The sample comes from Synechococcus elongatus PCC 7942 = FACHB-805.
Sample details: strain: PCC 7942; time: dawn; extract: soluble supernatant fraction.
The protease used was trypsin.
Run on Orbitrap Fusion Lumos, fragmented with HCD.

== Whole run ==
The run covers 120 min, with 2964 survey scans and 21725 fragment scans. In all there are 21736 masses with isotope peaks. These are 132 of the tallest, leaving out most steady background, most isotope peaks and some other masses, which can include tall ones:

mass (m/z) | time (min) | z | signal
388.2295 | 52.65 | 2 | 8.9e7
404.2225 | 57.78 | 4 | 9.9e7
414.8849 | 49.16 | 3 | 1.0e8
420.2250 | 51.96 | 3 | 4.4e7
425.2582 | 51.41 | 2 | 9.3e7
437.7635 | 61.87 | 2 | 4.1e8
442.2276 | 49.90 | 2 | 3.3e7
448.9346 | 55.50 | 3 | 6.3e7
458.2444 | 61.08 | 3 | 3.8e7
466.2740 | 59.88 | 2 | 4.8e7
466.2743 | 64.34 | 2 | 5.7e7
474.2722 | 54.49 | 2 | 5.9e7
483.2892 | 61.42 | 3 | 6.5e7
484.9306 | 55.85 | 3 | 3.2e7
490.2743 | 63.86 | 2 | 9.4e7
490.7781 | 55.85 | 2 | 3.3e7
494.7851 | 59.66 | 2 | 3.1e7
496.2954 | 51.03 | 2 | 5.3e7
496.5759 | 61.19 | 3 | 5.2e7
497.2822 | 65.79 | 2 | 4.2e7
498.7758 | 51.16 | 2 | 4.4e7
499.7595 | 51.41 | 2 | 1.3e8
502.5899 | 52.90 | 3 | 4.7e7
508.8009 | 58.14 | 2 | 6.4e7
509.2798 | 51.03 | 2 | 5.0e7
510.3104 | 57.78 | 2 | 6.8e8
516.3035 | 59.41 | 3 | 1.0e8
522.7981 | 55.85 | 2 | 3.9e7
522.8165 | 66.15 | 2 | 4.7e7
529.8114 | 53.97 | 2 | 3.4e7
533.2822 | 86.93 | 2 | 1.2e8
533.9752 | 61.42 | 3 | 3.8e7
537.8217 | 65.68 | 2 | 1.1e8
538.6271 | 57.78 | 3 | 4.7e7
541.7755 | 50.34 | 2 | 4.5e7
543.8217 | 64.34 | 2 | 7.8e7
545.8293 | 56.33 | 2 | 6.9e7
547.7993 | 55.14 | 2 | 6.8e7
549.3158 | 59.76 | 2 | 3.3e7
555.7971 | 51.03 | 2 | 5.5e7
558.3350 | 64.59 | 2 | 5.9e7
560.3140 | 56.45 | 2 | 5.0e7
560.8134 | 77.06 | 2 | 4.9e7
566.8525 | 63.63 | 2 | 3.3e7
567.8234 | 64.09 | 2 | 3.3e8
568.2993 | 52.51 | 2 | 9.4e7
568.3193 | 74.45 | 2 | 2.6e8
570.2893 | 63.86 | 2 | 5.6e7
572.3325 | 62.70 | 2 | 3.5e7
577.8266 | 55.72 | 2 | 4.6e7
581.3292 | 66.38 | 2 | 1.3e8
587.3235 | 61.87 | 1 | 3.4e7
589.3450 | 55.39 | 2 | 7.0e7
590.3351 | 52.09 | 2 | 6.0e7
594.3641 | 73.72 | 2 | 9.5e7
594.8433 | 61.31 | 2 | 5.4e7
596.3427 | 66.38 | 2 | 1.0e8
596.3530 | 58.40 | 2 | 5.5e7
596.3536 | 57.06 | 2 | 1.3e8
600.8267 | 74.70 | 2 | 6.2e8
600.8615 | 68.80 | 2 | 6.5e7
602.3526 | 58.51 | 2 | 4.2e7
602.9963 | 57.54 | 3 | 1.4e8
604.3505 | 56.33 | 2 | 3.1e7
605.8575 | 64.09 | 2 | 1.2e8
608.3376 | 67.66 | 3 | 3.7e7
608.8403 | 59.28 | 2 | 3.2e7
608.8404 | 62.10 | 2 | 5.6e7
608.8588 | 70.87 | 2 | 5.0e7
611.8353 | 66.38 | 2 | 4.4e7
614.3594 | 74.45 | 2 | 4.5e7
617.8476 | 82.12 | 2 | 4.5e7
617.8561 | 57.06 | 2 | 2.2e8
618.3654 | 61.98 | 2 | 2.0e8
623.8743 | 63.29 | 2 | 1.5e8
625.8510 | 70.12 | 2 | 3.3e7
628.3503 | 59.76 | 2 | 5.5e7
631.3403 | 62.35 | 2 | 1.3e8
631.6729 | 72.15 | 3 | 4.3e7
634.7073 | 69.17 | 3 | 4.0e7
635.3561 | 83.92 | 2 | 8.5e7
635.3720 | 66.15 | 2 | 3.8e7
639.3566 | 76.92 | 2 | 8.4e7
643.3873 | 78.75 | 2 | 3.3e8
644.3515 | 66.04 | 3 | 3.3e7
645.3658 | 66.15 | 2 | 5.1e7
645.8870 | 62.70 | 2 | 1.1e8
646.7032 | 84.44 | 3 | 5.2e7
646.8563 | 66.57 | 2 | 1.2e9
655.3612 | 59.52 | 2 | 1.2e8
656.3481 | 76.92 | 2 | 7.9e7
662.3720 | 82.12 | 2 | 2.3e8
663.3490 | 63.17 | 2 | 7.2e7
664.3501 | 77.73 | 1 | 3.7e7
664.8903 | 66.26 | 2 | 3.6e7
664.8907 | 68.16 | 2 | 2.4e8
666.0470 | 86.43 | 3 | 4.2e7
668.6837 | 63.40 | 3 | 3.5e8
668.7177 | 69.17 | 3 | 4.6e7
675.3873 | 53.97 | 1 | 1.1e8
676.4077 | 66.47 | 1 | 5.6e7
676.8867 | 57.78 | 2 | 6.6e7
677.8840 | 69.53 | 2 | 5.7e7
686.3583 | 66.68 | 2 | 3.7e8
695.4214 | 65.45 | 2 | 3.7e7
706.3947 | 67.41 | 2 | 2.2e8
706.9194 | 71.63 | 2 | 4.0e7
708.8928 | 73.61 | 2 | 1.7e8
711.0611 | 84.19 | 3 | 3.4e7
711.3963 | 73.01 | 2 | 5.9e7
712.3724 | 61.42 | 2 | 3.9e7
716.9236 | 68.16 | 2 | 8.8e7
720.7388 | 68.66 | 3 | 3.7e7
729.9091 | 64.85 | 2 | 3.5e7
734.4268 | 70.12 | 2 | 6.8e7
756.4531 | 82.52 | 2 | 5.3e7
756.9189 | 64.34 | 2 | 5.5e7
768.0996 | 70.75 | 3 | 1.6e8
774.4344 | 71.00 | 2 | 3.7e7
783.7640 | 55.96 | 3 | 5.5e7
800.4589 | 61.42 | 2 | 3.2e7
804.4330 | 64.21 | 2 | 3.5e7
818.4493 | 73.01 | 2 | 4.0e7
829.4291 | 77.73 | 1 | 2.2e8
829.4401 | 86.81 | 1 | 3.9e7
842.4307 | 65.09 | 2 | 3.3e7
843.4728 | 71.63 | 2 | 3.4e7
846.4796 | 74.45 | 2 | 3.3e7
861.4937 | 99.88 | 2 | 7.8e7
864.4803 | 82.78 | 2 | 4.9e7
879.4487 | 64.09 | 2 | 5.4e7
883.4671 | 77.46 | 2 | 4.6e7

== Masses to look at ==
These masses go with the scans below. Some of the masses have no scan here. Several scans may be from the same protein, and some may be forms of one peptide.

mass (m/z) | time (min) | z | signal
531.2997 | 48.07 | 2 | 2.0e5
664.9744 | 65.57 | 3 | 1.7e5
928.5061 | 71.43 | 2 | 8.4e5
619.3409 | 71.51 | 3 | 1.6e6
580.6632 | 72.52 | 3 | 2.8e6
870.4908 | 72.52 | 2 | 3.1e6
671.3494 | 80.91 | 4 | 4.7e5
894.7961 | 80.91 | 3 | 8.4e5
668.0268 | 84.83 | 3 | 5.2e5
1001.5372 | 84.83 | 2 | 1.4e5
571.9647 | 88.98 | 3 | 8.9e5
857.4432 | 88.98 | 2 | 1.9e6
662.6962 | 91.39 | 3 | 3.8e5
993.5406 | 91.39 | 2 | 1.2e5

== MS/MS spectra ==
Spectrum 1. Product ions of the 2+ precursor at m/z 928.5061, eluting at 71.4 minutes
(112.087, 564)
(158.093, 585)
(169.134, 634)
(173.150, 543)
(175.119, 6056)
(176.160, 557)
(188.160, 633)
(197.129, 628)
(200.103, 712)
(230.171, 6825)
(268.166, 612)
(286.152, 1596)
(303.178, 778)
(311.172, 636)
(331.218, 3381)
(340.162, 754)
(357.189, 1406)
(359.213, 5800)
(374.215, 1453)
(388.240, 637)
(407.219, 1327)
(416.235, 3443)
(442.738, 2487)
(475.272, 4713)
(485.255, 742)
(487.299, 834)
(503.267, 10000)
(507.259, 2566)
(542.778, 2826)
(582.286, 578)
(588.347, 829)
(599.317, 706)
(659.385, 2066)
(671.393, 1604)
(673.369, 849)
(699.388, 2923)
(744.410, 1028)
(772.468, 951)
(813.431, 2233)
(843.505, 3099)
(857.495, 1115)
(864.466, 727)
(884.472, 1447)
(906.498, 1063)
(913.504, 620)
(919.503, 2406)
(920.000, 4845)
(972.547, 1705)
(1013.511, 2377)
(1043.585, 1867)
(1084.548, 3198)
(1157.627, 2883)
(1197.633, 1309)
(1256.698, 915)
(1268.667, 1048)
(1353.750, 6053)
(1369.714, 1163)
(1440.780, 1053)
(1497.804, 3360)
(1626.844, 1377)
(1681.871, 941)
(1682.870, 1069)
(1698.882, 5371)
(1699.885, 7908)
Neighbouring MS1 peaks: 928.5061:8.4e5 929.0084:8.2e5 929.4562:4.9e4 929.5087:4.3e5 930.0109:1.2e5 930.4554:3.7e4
Explained peaks: 112.087 -> imm. R-NH3 | 158.093 -> y1-NH3 | 169.134 -> PV-CO internal | 175.119 -> y1 | 197.129 -> PV internal | 200.103 -> AQ internal | 230.171 -> tag ion | 286.152 -> y2-NH3 | 303.178 -> y2 | 311.172 -> PVN internal | 331.218 -> a1 | 357.189 -> y3-NH3 | 359.213 -> b1 | 374.215 -> y3 | 388.240 -> a2 | 416.235 -> b2 | 475.272 -> a3 | 485.255 -> b3-H2O | 487.299 -> y4 | 503.267 -> b3 | 582.286 -> PVNAEA internal | 588.347 -> y5 | 659.385 -> y6 | 671.393 -> a5 | 699.388 -> b5 | 772.468 -> y7 | 813.431 -> b6 | 843.505 -> y8 | 884.472 -> b7 | 919.503 -> prec-H2O²⁺ | 920.000 -> prec-NH3²⁺ | 972.547 -> y9 | 1013.511 -> b8 | 1043.585 -> y10 | 1084.548 -> b9 | 1157.627 -> y11 | 1197.633 -> b10 | 1256.698 -> y12 | 1268.667 -> b11 | 1353.750 -> y13 | 1369.714 -> b12 | 1440.780 -> y14 | 1497.804 -> y15
Best candidate: (+229.16)-EGSPVNAEAIATIAQR, probability 99%

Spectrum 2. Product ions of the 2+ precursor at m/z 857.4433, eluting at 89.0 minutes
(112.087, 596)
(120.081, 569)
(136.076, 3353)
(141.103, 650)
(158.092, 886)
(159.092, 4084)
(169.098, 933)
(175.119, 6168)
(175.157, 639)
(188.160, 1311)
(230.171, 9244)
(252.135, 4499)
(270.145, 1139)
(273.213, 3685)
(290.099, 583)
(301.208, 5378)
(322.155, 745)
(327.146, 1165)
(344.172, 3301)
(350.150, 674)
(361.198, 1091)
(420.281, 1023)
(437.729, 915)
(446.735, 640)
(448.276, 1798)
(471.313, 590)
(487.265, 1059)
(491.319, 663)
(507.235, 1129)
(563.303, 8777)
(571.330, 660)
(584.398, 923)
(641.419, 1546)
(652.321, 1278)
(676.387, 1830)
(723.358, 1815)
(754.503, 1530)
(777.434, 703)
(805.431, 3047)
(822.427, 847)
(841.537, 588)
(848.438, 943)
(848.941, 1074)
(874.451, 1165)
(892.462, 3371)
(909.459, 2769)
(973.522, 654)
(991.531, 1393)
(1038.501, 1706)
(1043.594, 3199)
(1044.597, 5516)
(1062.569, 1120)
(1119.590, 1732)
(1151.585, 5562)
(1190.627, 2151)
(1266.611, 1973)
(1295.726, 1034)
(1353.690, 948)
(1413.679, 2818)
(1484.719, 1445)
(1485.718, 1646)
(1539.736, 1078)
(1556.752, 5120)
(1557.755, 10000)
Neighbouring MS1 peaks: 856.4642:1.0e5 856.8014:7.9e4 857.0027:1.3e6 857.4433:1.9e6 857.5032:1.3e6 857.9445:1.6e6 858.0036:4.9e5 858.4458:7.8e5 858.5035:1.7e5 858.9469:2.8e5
Explained peaks: 112.087 -> imm. R-NH3 | 120.081 -> imm. F | 136.076 -> imm. Y | 158.092 -> y1-NH3 | 159.092 -> imm. W | 175.119 -> y1 | 230.171 -> tag ion | 273.213 -> a1 | 301.208 -> b1 | 322.155 -> YW-CO internal | 344.172 -> y2-NH3 | 350.150 -> YW internal | 361.198 -> y2 | 420.281 -> a2 | 448.276 -> b2 | 507.235 -> y3-NH3 | 563.303 -> b3 | 652.321 -> y5 | 676.387 -> b4 | 723.358 -> y6 | 777.434 -> a5 | 805.431 -> b5 | 822.427 -> y7 | 848.438 -> prec-H2O²⁺ | 848.941 -> prec-H2O²⁺ iso1 | 874.451 -> b6-H2O | 892.462 -> b6 | 909.459 -> y8 | 973.522 -> b7-H2O | 991.531 -> b7 | 1038.501 -> y9 | 1062.569 -> b8 | 1119.590 -> b9 | 1151.585 -> y10 | 1190.627 -> b10 | 1266.611 -> y11 | 1353.690 -> b11 | 1413.679 -> y12
Best candidate: (+229.16)-AFDLESVAGAYWR, probability 99%

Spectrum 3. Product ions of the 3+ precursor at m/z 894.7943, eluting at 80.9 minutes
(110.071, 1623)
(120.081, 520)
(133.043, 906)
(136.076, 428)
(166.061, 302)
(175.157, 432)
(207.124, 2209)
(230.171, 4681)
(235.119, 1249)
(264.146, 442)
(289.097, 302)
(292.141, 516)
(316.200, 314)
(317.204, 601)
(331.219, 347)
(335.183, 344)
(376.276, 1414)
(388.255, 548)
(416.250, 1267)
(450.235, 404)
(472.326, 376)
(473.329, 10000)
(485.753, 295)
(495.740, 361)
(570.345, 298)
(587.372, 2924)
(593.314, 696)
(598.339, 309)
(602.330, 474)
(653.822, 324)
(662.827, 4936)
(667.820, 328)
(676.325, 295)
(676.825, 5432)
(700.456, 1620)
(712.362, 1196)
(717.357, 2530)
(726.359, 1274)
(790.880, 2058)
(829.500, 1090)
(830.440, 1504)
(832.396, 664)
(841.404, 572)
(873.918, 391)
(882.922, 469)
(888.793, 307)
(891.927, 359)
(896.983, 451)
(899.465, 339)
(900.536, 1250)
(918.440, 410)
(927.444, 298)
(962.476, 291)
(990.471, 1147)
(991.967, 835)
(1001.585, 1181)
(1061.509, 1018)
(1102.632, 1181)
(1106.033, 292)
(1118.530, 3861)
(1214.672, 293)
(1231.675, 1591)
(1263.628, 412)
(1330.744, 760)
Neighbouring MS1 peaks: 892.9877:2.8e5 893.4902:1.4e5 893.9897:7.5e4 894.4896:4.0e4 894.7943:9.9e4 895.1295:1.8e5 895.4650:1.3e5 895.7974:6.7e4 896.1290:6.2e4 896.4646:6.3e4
Explained peaks: 110.071 -> imm. H | 133.043 -> imm. C(cam) | 207.124 -> PH-CO internal | 230.171 -> tag ion | 235.119 -> PH internal | 289.097 -> C(+57.02)AG internal | 292.141 -> GPH internal | 376.276 -> y1 | 388.255 -> a1 | 416.250 -> b1 | 473.329 -> y2 | 570.345 -> y3-NH3 | 587.372 -> y3 | 602.330 -> b2 | 667.820 -> b9-H2O²⁺ | 676.825 -> b9²⁺ | 700.456 -> y4 | 717.357 -> b3 | 726.359 -> b10²⁺ | 790.880 -> b11²⁺ | 829.500 -> y5 | 830.440 -> b4 | 832.396 -> b12-H2O²⁺ | 841.404 -> b12²⁺ | 882.922 -> b13-H2O²⁺ | 888.793 -> prec-H2O³⁺ | 891.927 -> b13²⁺ | 900.536 -> y6 | 918.440 -> b14-H2O²⁺ | 927.444 -> b14²⁺ | 962.476 -> a5 | 990.471 -> b5 | 991.967 -> b15²⁺ | 1001.585 -> y7 | 1061.509 -> b6 | 1102.632 -> y8 | 1118.530 -> b7 | 1231.675 -> y9 | 1330.744 -> y10
Best candidate: (+229.16)-WWDLC(+57.02)AGPHVETTAELNPK(+229.16), probability 99%

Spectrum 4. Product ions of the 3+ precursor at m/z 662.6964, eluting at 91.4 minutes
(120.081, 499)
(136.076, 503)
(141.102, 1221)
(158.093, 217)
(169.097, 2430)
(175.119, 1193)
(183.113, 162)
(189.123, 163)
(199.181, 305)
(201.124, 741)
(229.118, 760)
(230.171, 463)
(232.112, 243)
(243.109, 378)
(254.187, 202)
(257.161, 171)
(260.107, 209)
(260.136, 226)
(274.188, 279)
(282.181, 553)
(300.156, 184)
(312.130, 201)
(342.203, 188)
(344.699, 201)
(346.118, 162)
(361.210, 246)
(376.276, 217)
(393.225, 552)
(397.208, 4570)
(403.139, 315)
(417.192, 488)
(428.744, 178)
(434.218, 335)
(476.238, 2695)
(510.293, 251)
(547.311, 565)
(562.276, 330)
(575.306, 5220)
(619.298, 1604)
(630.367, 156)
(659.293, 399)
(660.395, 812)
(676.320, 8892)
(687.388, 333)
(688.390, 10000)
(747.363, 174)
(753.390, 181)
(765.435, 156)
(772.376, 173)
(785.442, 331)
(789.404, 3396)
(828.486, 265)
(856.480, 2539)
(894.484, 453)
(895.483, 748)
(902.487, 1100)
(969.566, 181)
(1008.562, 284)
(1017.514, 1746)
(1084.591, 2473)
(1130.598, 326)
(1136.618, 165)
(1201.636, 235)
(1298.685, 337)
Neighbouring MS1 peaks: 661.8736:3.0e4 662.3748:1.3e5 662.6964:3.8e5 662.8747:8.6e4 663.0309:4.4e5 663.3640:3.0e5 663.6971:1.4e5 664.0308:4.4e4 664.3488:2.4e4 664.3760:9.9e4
Explained peaks: 141.102 -> PA-CO internal | 158.093 -> y1-NH3 | 169.097 -> PA internal | 175.119 -> y1 | 201.124 -> ID-CO internal | 229.118 -> ID internal | 230.171 -> tag ion | 232.112 -> C(+57.02)V-CO internal | 243.109 -> GGQ internal | 257.161 -> y2-NH3 | 260.107 -> C(+57.02)V internal | 274.188 -> y2 | 282.181 -> IPA internal | 300.156 -> AID internal | 342.203 -> IDL internal | 346.118 -> GQC(+57.02) internal | 361.210 -> b1 | 397.208 -> PAID internal | 403.139 -> GGQC(+57.02) internal | 417.192 -> y3-NH3 | 434.218 -> y3 | 476.238 -> b2 | 510.293 -> PAIDL internal | 547.311 -> a3 | 562.276 -> y4 | 575.306 -> b3 | 619.298 -> y5 | 659.293 -> y6-NH3 | 660.395 -> a4 | 676.320 -> y6 | 688.390 -> b4 | 772.376 -> y7-NH3 | 785.442 -> b5 | 789.404 -> y7 | 828.486 -> a6 | 856.480 -> b6 | 902.487 -> y8 | 969.566 -> b7 | 1017.514 -> y9 | 1084.591 -> b8 | 1130.598 -> y10 | 1201.636 -> y11 | 1298.685 -> y12
Best candidate: (+229.16)-MDVIPAIDLLGGQC(+57.02)VR, probability 99%

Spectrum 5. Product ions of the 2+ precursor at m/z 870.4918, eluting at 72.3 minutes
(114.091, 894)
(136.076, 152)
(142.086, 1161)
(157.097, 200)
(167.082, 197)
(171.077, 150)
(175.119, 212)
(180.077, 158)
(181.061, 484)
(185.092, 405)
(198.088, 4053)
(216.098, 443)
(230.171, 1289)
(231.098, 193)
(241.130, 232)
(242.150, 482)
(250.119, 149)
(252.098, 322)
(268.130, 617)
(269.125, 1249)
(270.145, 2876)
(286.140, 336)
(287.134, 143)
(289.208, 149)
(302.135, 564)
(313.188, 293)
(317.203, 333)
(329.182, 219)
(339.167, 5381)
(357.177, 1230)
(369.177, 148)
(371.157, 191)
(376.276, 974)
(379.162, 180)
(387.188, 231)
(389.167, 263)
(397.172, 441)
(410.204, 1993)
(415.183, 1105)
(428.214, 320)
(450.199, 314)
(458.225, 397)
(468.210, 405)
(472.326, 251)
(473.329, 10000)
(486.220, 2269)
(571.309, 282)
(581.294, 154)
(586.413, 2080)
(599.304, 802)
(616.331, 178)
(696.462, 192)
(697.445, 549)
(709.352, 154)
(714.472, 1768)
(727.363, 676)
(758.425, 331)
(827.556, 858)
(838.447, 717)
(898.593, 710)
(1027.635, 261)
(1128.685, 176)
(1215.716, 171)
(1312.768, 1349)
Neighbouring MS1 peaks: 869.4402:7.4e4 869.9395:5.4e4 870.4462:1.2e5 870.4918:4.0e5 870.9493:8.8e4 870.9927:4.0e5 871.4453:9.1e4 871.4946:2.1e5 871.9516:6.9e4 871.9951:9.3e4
Explained peaks: 114.091 -> a1 | 142.086 -> b1 | 157.097 -> PS-CO internal | 167.082 -> PS-H2O internal | 185.092 -> PS internal | 198.088 -> QS-H2O internal | 216.098 -> QS internal | 230.171 -> tag ion | 231.098 -> TE internal | 242.150 -> a2 | 268.130 -> PST-H2O internal | 269.125 -> QSA-H2O internal | 270.145 -> b2 | 286.140 -> PST internal | 287.134 -> QSA internal | 302.135 -> TEA internal | 313.188 -> AIQ internal | 329.182 -> a3 | 339.167 -> b3-H2O | 357.177 -> b3 | 376.276 -> y1 | 389.167 -> STEA internal | 410.204 -> b4-H2O | 415.183 -> PSTE internal | 428.214 -> b4 | 473.329 -> y2 | 486.220 -> PSTEA internal | 586.413 -> y3 | 599.304 -> PSTEAI internal | 696.462 -> y4-H2O | 697.445 -> y4-NH3 | 714.472 -> y4 | 827.556 -> y5 | 898.593 -> y6 | 1027.635 -> y7 | 1128.685 -> y8 | 1215.716 -> y9 | 1312.768 -> y10
Best candidate: (+42.01)-VQSAPSTEAIQLPK(+229.16), probability 99%

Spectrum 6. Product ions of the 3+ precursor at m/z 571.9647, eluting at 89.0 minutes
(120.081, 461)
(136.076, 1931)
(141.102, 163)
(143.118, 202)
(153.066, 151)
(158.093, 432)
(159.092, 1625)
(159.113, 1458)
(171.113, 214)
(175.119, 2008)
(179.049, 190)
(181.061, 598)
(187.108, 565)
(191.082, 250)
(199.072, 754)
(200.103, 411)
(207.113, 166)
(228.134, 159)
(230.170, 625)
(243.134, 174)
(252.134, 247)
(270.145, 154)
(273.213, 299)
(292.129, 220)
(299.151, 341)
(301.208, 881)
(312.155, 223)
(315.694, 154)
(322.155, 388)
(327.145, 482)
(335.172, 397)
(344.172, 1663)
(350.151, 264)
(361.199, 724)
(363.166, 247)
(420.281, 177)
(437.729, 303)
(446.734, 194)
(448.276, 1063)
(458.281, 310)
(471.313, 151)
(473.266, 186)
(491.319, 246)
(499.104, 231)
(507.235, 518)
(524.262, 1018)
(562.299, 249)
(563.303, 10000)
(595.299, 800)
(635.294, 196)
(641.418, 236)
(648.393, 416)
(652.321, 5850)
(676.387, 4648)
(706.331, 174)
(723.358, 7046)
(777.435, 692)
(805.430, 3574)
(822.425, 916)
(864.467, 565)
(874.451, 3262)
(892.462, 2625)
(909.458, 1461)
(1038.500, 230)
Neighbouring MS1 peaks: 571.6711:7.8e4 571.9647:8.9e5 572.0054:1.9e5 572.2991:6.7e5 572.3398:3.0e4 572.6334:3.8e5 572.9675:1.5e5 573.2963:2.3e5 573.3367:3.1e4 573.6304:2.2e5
Same neutral mass as scan 2, in a different charge state and at about the same time. Recurring here: scan 2's b6, y1, y2, y5, y6, y7, y8 and y9.
Explained peaks: 120.081 -> imm. F | 136.076 -> imm. Y | 143.118 -> VA-CO internal | 158.093 -> y1-NH3 | 159.092 -> imm. W | 159.113 -> SV-CO internal | 171.113 -> VA internal | 175.119 -> y1 | 187.108 -> SV internal | 200.103 -> AGA internal | 228.134 -> VAG internal | 230.170 -> tag ion | 243.134 -> LE internal | 273.213 -> a1 | 292.129 -> GAY internal | 301.208 -> b1 | 322.155 -> YW-CO internal | 344.172 -> y2-NH3 | 350.151 -> YW internal | 361.199 -> y2 | 363.166 -> AGAY internal | 420.281 -> a2 | 448.276 -> b2 | 507.235 -> y3-NH3 | 524.262 -> y3 | 563.303 -> b3 | 595.299 -> y4 | 635.294 -> y5-NH3 | 648.393 -> a4 | 652.321 -> y5 | 676.387 -> b4 | 706.331 -> y6-NH3 | 723.358 -> y6 | 777.435 -> a5 | 805.430 -> b5 | 822.425 -> y7 | 864.467 -> a6 | 874.451 -> b6-H2O | 892.462 -> b6 | 909.458 -> y8 | 1038.500 -> y9
Best candidate: (+229.16)-AFDLESVAGAYWR, probability 99%

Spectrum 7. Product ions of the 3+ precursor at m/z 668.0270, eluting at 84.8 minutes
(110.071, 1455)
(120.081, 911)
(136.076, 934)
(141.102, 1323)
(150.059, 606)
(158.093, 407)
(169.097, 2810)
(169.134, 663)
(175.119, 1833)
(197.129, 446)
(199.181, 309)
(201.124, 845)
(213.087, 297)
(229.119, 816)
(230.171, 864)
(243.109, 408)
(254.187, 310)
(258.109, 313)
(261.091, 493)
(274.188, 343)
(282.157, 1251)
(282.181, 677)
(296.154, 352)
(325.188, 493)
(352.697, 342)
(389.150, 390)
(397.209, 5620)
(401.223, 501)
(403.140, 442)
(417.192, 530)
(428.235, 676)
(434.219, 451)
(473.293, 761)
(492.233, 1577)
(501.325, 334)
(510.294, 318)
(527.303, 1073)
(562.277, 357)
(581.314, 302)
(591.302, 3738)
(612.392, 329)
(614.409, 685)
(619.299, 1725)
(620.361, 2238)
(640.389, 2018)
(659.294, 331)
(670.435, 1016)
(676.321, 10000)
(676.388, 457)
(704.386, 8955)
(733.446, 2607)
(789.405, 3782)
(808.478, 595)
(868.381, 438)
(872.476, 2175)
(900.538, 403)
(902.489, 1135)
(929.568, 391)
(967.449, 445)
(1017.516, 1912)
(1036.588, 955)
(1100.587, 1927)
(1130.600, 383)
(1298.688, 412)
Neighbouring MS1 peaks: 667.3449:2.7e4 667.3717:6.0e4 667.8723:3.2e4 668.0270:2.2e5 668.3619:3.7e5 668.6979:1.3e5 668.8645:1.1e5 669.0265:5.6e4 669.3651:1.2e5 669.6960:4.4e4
Against scan 4, the neutral mass is about 15.99 Da heavier. Recurring here: that scan's y4, y5, y6, y7, y8, y9, y10 and y12. Moved by the same mass: scan 4's b2 to 492.233, b3 to 591.302, b4 to 704.386, b6 to 872.476, b8 to 1100.587.
Explained peaks: 141.102 -> PA-CO internal | 158.093 -> y1-NH3 | 169.097 -> PA internal | 175.119 -> y1 | 201.124 -> ID-CO internal | 229.119 -> ID internal | 230.171 -> tag ion | 243.109 -> GGQ internal | 274.188 -> y2 | 282.181 -> IPA internal | 397.209 -> PAID internal | 403.140 -> GGQC(+57.02) internal | 417.192 -> y3-NH3 | 428.235 -> b2-CH4SO | 434.219 -> y3 | 492.233 -> b2 | 510.294 -> PAIDL internal | 527.303 -> b3-CH4SO | 562.277 -> y4 | 591.302 -> b3 | 619.299 -> y5 | 640.389 -> b4-CH4SO | 659.294 -> y6-NH3 | 676.321 -> y6 | 676.388 -> a4 | 704.386 -> b4 | 789.405 -> y7 | 808.478 -> b6-CH4SO | 872.476 -> b6 | 902.489 -> y8 | 1017.516 -> y9 | 1036.588 -> b8-CH4SO | 1100.587 -> b8 | 1130.600 -> y10 | 1298.688 -> y12
Best candidate: (+229.16)-M(+15.99)DVIPAIDLLGGQC(+57.02)VR, probability 99%

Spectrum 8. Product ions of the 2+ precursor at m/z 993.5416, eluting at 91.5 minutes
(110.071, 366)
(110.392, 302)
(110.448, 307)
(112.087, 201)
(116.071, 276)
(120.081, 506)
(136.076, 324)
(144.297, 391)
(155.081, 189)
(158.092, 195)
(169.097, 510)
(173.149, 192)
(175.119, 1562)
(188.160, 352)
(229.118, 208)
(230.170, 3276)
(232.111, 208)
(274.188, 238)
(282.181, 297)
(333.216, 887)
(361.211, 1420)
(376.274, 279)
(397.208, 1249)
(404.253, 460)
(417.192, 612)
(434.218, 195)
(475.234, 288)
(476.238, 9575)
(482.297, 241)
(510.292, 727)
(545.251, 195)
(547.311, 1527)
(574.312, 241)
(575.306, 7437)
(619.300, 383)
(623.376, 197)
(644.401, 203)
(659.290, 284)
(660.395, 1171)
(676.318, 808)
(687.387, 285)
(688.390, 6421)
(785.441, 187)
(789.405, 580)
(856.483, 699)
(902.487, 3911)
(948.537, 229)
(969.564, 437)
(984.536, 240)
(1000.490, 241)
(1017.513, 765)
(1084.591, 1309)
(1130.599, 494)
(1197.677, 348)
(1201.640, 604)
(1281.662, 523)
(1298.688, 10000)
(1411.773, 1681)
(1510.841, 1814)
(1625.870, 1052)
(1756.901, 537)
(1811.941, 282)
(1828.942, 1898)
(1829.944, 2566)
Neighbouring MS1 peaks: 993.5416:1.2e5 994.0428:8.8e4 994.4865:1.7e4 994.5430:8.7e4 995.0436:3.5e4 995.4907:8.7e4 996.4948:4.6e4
Same neutral mass as scan 4, at another charge and at about the same time. Shared peaks include scan 4's y5, y6, y7, y8, y9, y10, y11 and y12.
Explained peaks: 112.087 -> imm. R-NH3 | 158.092 -> y1-NH3 | 169.097 -> PA internal | 175.119 -> y1 | 229.118 -> ID internal | 230.170 -> tag ion | 274.188 -> y2 | 282.181 -> IPA internal | 333.216 -> a1 | 361.211 -> b1 | 397.208 -> PAID internal | 417.192 -> y3-NH3 | 434.218 -> y3 | 476.238 -> b2 | 510.292 -> PAIDL internal | 545.251 -> y4-NH3 | 547.311 -> a3 | 575.306 -> b3 | 619.300 -> y5 | 623.376 -> PAIDLL internal | 659.290 -> y6-NH3 | 660.395 -> a4 | 676.318 -> y6 | 688.390 -> b4 | 785.441 -> b5 | 789.405 -> y7 | 856.483 -> b6 | 902.487 -> y8 | 969.564 -> b7 | 984.536 -> prec-H2O²⁺ | 1000.490 -> y9-NH3 | 1017.513 -> y9 | 1084.591 -> b8 | 1130.599 -> y10 | 1197.677 -> b9 | 1201.640 -> y11 | 1281.662 -> y12-NH3 | 1298.688 -> y12 | 1411.773 -> y13 | 1510.841 -> y14 | 1625.870 -> y15
Best candidate: (+229.16)-MDVIPAIDLLGGQC(+57.02)VR, probability 99%

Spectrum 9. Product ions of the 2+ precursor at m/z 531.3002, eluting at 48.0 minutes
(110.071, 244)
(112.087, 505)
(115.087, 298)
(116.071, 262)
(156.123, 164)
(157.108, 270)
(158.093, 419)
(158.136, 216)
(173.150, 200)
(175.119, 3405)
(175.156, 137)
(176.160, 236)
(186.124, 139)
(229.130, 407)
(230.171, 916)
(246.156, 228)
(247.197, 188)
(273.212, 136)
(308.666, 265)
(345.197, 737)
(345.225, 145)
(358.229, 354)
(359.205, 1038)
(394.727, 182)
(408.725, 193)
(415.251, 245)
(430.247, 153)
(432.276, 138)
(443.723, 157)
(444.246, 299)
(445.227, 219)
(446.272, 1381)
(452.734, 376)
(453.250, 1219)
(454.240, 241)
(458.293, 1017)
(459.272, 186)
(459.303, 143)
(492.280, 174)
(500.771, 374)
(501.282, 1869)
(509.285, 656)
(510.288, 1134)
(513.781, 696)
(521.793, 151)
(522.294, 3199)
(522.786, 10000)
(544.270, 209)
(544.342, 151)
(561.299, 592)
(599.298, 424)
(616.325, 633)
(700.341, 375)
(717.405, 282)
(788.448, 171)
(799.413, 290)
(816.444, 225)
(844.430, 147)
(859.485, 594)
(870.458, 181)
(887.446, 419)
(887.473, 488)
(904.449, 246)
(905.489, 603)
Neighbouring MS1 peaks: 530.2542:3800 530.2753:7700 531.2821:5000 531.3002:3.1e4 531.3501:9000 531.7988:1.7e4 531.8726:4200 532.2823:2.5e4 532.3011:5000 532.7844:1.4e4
Explained peaks: 112.087 -> imm. R-NH3 | 157.108 -> y1-H2O | 158.093 -> y1-NH3 | 175.119 -> y1 | 229.130 -> y2-NH3 | 230.171 -> tag ion | 246.156 -> y2 | 345.197 -> b1 | 345.225 -> y3 | 359.205 -> y6²⁺ | 408.725 -> b5²⁺ | 444.246 -> b6²⁺ | 446.272 -> y4 | 522.294 -> prec-H2O²⁺ | 522.786 -> prec-NH3²⁺ | 544.270 -> y5-NH3 | 561.299 -> y5 | 599.298 -> b3-NH3 | 616.325 -> b3 | 700.341 -> b4-NH3 | 717.405 -> y6 | 788.448 -> a5 | 799.413 -> b5-NH3 | 816.444 -> b5 | 859.485 -> a6 | 870.458 -> b6-NH3 | 887.473 -> b6
Best candidate: (+229.16)-DRDTVAR, probability 99%

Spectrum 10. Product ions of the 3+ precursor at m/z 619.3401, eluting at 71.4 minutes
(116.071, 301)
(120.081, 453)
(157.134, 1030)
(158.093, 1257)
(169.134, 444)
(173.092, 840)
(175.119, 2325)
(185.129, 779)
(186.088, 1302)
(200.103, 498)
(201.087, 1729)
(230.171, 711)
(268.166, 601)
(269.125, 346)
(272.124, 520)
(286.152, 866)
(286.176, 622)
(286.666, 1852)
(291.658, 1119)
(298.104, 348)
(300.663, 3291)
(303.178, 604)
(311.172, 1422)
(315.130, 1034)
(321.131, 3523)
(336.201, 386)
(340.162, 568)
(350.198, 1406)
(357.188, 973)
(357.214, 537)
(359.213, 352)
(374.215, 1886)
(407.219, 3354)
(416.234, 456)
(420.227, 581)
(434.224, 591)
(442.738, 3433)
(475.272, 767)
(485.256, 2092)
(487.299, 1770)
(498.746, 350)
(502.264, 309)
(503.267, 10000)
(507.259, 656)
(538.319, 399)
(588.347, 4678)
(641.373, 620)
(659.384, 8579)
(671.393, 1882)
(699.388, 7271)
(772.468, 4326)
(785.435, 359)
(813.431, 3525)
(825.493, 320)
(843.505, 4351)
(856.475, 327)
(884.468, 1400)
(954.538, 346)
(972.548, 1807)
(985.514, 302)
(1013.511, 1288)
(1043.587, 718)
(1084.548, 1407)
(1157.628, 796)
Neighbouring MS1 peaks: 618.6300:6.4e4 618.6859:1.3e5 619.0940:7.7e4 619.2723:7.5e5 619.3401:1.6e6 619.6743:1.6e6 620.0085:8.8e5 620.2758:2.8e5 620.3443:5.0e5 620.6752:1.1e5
Same neutral mass as scan 1, at another charge and at about the same time. The peaks in common include that scan's y4, y5, y6, y7, y8, y9, y10 and y11.
Explained peaks: 157.134 -> AI-CO internal | 158.093 -> y1-NH3 | 173.092 -> AT internal | 175.119 -> y1 | 185.129 -> AI internal | 186.088 -> NA internal | 200.103 -> AQ internal | 201.087 -> AE internal | 230.171 -> tag ion | 268.166 -> IAT-H2O internal | 272.124 -> AEA internal | 286.152 -> y2-NH3 | 286.176 -> IAT internal | 303.178 -> y2 | 311.172 -> PVN internal | 315.130 -> NAE internal | 357.188 -> y3-NH3 | 357.214 -> AIAT internal | 359.213 -> b1 | 374.215 -> y3 | 416.234 -> b2 | 475.272 -> a3 | 485.256 -> b3-H2O | 487.299 -> y4 | 503.267 -> b3 | 588.347 -> y5 | 641.373 -> y6-H2O | 659.384 -> y6 | 671.393 -> a5 | 699.388 -> b5 | 772.468 -> y7 | 785.435 -> a6 | 813.431 -> b6 | 825.493 -> y8-H2O | 843.505 -> y8 | 856.475 -> a7 | 884.468 -> b7 | 954.538 -> y9-H2O | 972.548 -> y9 | 985.514 -> a8 | 1013.511 -> b8 | 1043.587 -> y10 | 1084.548 -> b9 | 1157.628 -> y11
Best candidate: (+229.16)-EGSPVNAEAIATIAQR, probability 99%

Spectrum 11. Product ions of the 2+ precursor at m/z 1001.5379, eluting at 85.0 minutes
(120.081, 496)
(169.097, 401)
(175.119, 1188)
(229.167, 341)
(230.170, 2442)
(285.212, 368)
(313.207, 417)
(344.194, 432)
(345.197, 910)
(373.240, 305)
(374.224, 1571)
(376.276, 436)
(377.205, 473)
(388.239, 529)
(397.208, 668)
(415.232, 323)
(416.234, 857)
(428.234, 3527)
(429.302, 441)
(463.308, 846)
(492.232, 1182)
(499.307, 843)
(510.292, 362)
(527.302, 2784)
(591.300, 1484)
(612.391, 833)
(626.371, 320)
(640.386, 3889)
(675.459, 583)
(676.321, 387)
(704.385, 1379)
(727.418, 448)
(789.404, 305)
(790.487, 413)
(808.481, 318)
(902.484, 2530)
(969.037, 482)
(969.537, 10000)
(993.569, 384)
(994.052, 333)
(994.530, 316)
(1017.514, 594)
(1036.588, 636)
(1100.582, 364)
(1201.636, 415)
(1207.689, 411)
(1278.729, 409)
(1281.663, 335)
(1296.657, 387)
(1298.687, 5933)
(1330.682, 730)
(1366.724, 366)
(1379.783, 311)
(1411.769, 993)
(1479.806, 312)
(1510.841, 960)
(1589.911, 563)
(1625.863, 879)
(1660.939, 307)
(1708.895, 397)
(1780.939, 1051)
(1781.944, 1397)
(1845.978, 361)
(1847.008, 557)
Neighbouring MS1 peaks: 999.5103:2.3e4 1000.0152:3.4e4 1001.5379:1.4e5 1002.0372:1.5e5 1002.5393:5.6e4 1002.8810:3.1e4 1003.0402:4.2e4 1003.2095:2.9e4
The same neutral mass as scan 7, in a different charge state and at about the same time. The peaks in common include scan 7's b4, b8, y1, y6, y7, y8, y9 and y12.
Explained peaks: 175.119 -> y1 | 230.170 -> tag ion | 377.205 -> b1 | 397.208 -> PAID internal | 428.234 -> b2-CH4SO | 492.232 -> b2 | 510.292 -> PAIDL internal | 527.302 -> b3-CH4SO | 591.300 -> b3 | 640.386 -> b4-CH4SO | 676.321 -> y6 | 704.385 -> b4 | 789.404 -> y7 | 808.481 -> b6-CH4SO | 902.484 -> y8 | 969.537 -> prec-CH4SO²⁺ | 1017.514 -> y9 | 1036.588 -> b8-CH4SO | 1100.582 -> b8 | 1201.636 -> y11 | 1281.663 -> y12-NH3 | 1298.687 -> y12 | 1411.769 -> y13 | 1510.841 -> y14 | 1625.863 -> y15
Best candidate: (+229.16)-M(+15.99)DVIPAIDLLGGQC(+57.02)VR, probability 99%

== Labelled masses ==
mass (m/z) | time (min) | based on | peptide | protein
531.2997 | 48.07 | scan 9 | (+229.16)-DRDTVAR | hisA
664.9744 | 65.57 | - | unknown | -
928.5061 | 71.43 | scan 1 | (+229.16)-EGSPVNAEAIATIAQR | hisA
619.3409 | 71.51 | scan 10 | (+229.16)-EGSPVNAEAIATIAQR | hisA
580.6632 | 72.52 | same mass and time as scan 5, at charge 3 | (+42.01)-VQSAPSTEAIQLPK(+229.16) | thrS
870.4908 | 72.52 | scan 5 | (+42.01)-VQSAPSTEAIQLPK(+229.16) | thrS
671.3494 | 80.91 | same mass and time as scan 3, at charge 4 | (+229.16)-WWDLC(+57.02)AGPHVETTAELNPK(+229.16) | thrS
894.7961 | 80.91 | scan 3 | (+229.16)-WWDLC(+57.02)AGPHVETTAELNPK(+229.16) | thrS
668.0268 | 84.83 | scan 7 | (+229.16)-M(+15.99)DVIPAIDLLGGQC(+57.02)VR | hisA
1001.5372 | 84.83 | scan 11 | (+229.16)-M(+15.99)DVIPAIDLLGGQC(+57.02)VR | hisA
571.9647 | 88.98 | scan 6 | (+229.16)-AFDLESVAGAYWR | thrS
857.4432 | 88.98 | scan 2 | (+229.16)-AFDLESVAGAYWR | thrS
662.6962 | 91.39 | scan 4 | (+229.16)-MDVIPAIDLLGGQC(+57.02)VR | hisA
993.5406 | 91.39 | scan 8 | (+229.16)-MDVIPAIDLLGGQC(+57.02)VR | hisA

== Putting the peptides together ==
- Scans 1, 4, 7, 8, 9, 10 and 11: 3 peptides of 1-(5-phosphoribosyl)-5-[(5-phosphoribosylamino)methylideneamino] imidazole-4-carboxamide isomerase (hisA, Q8GJM0). These scans cover residues 1-16, 57-72 and 85-91 of its 256 residues.
- Scans 2, 3, 5 and 6: 3 peptides of Threonine--tRNA ligase (thrS, Q31JY3). These scans cover residues 2-15 and 130-161 of its 604 residues.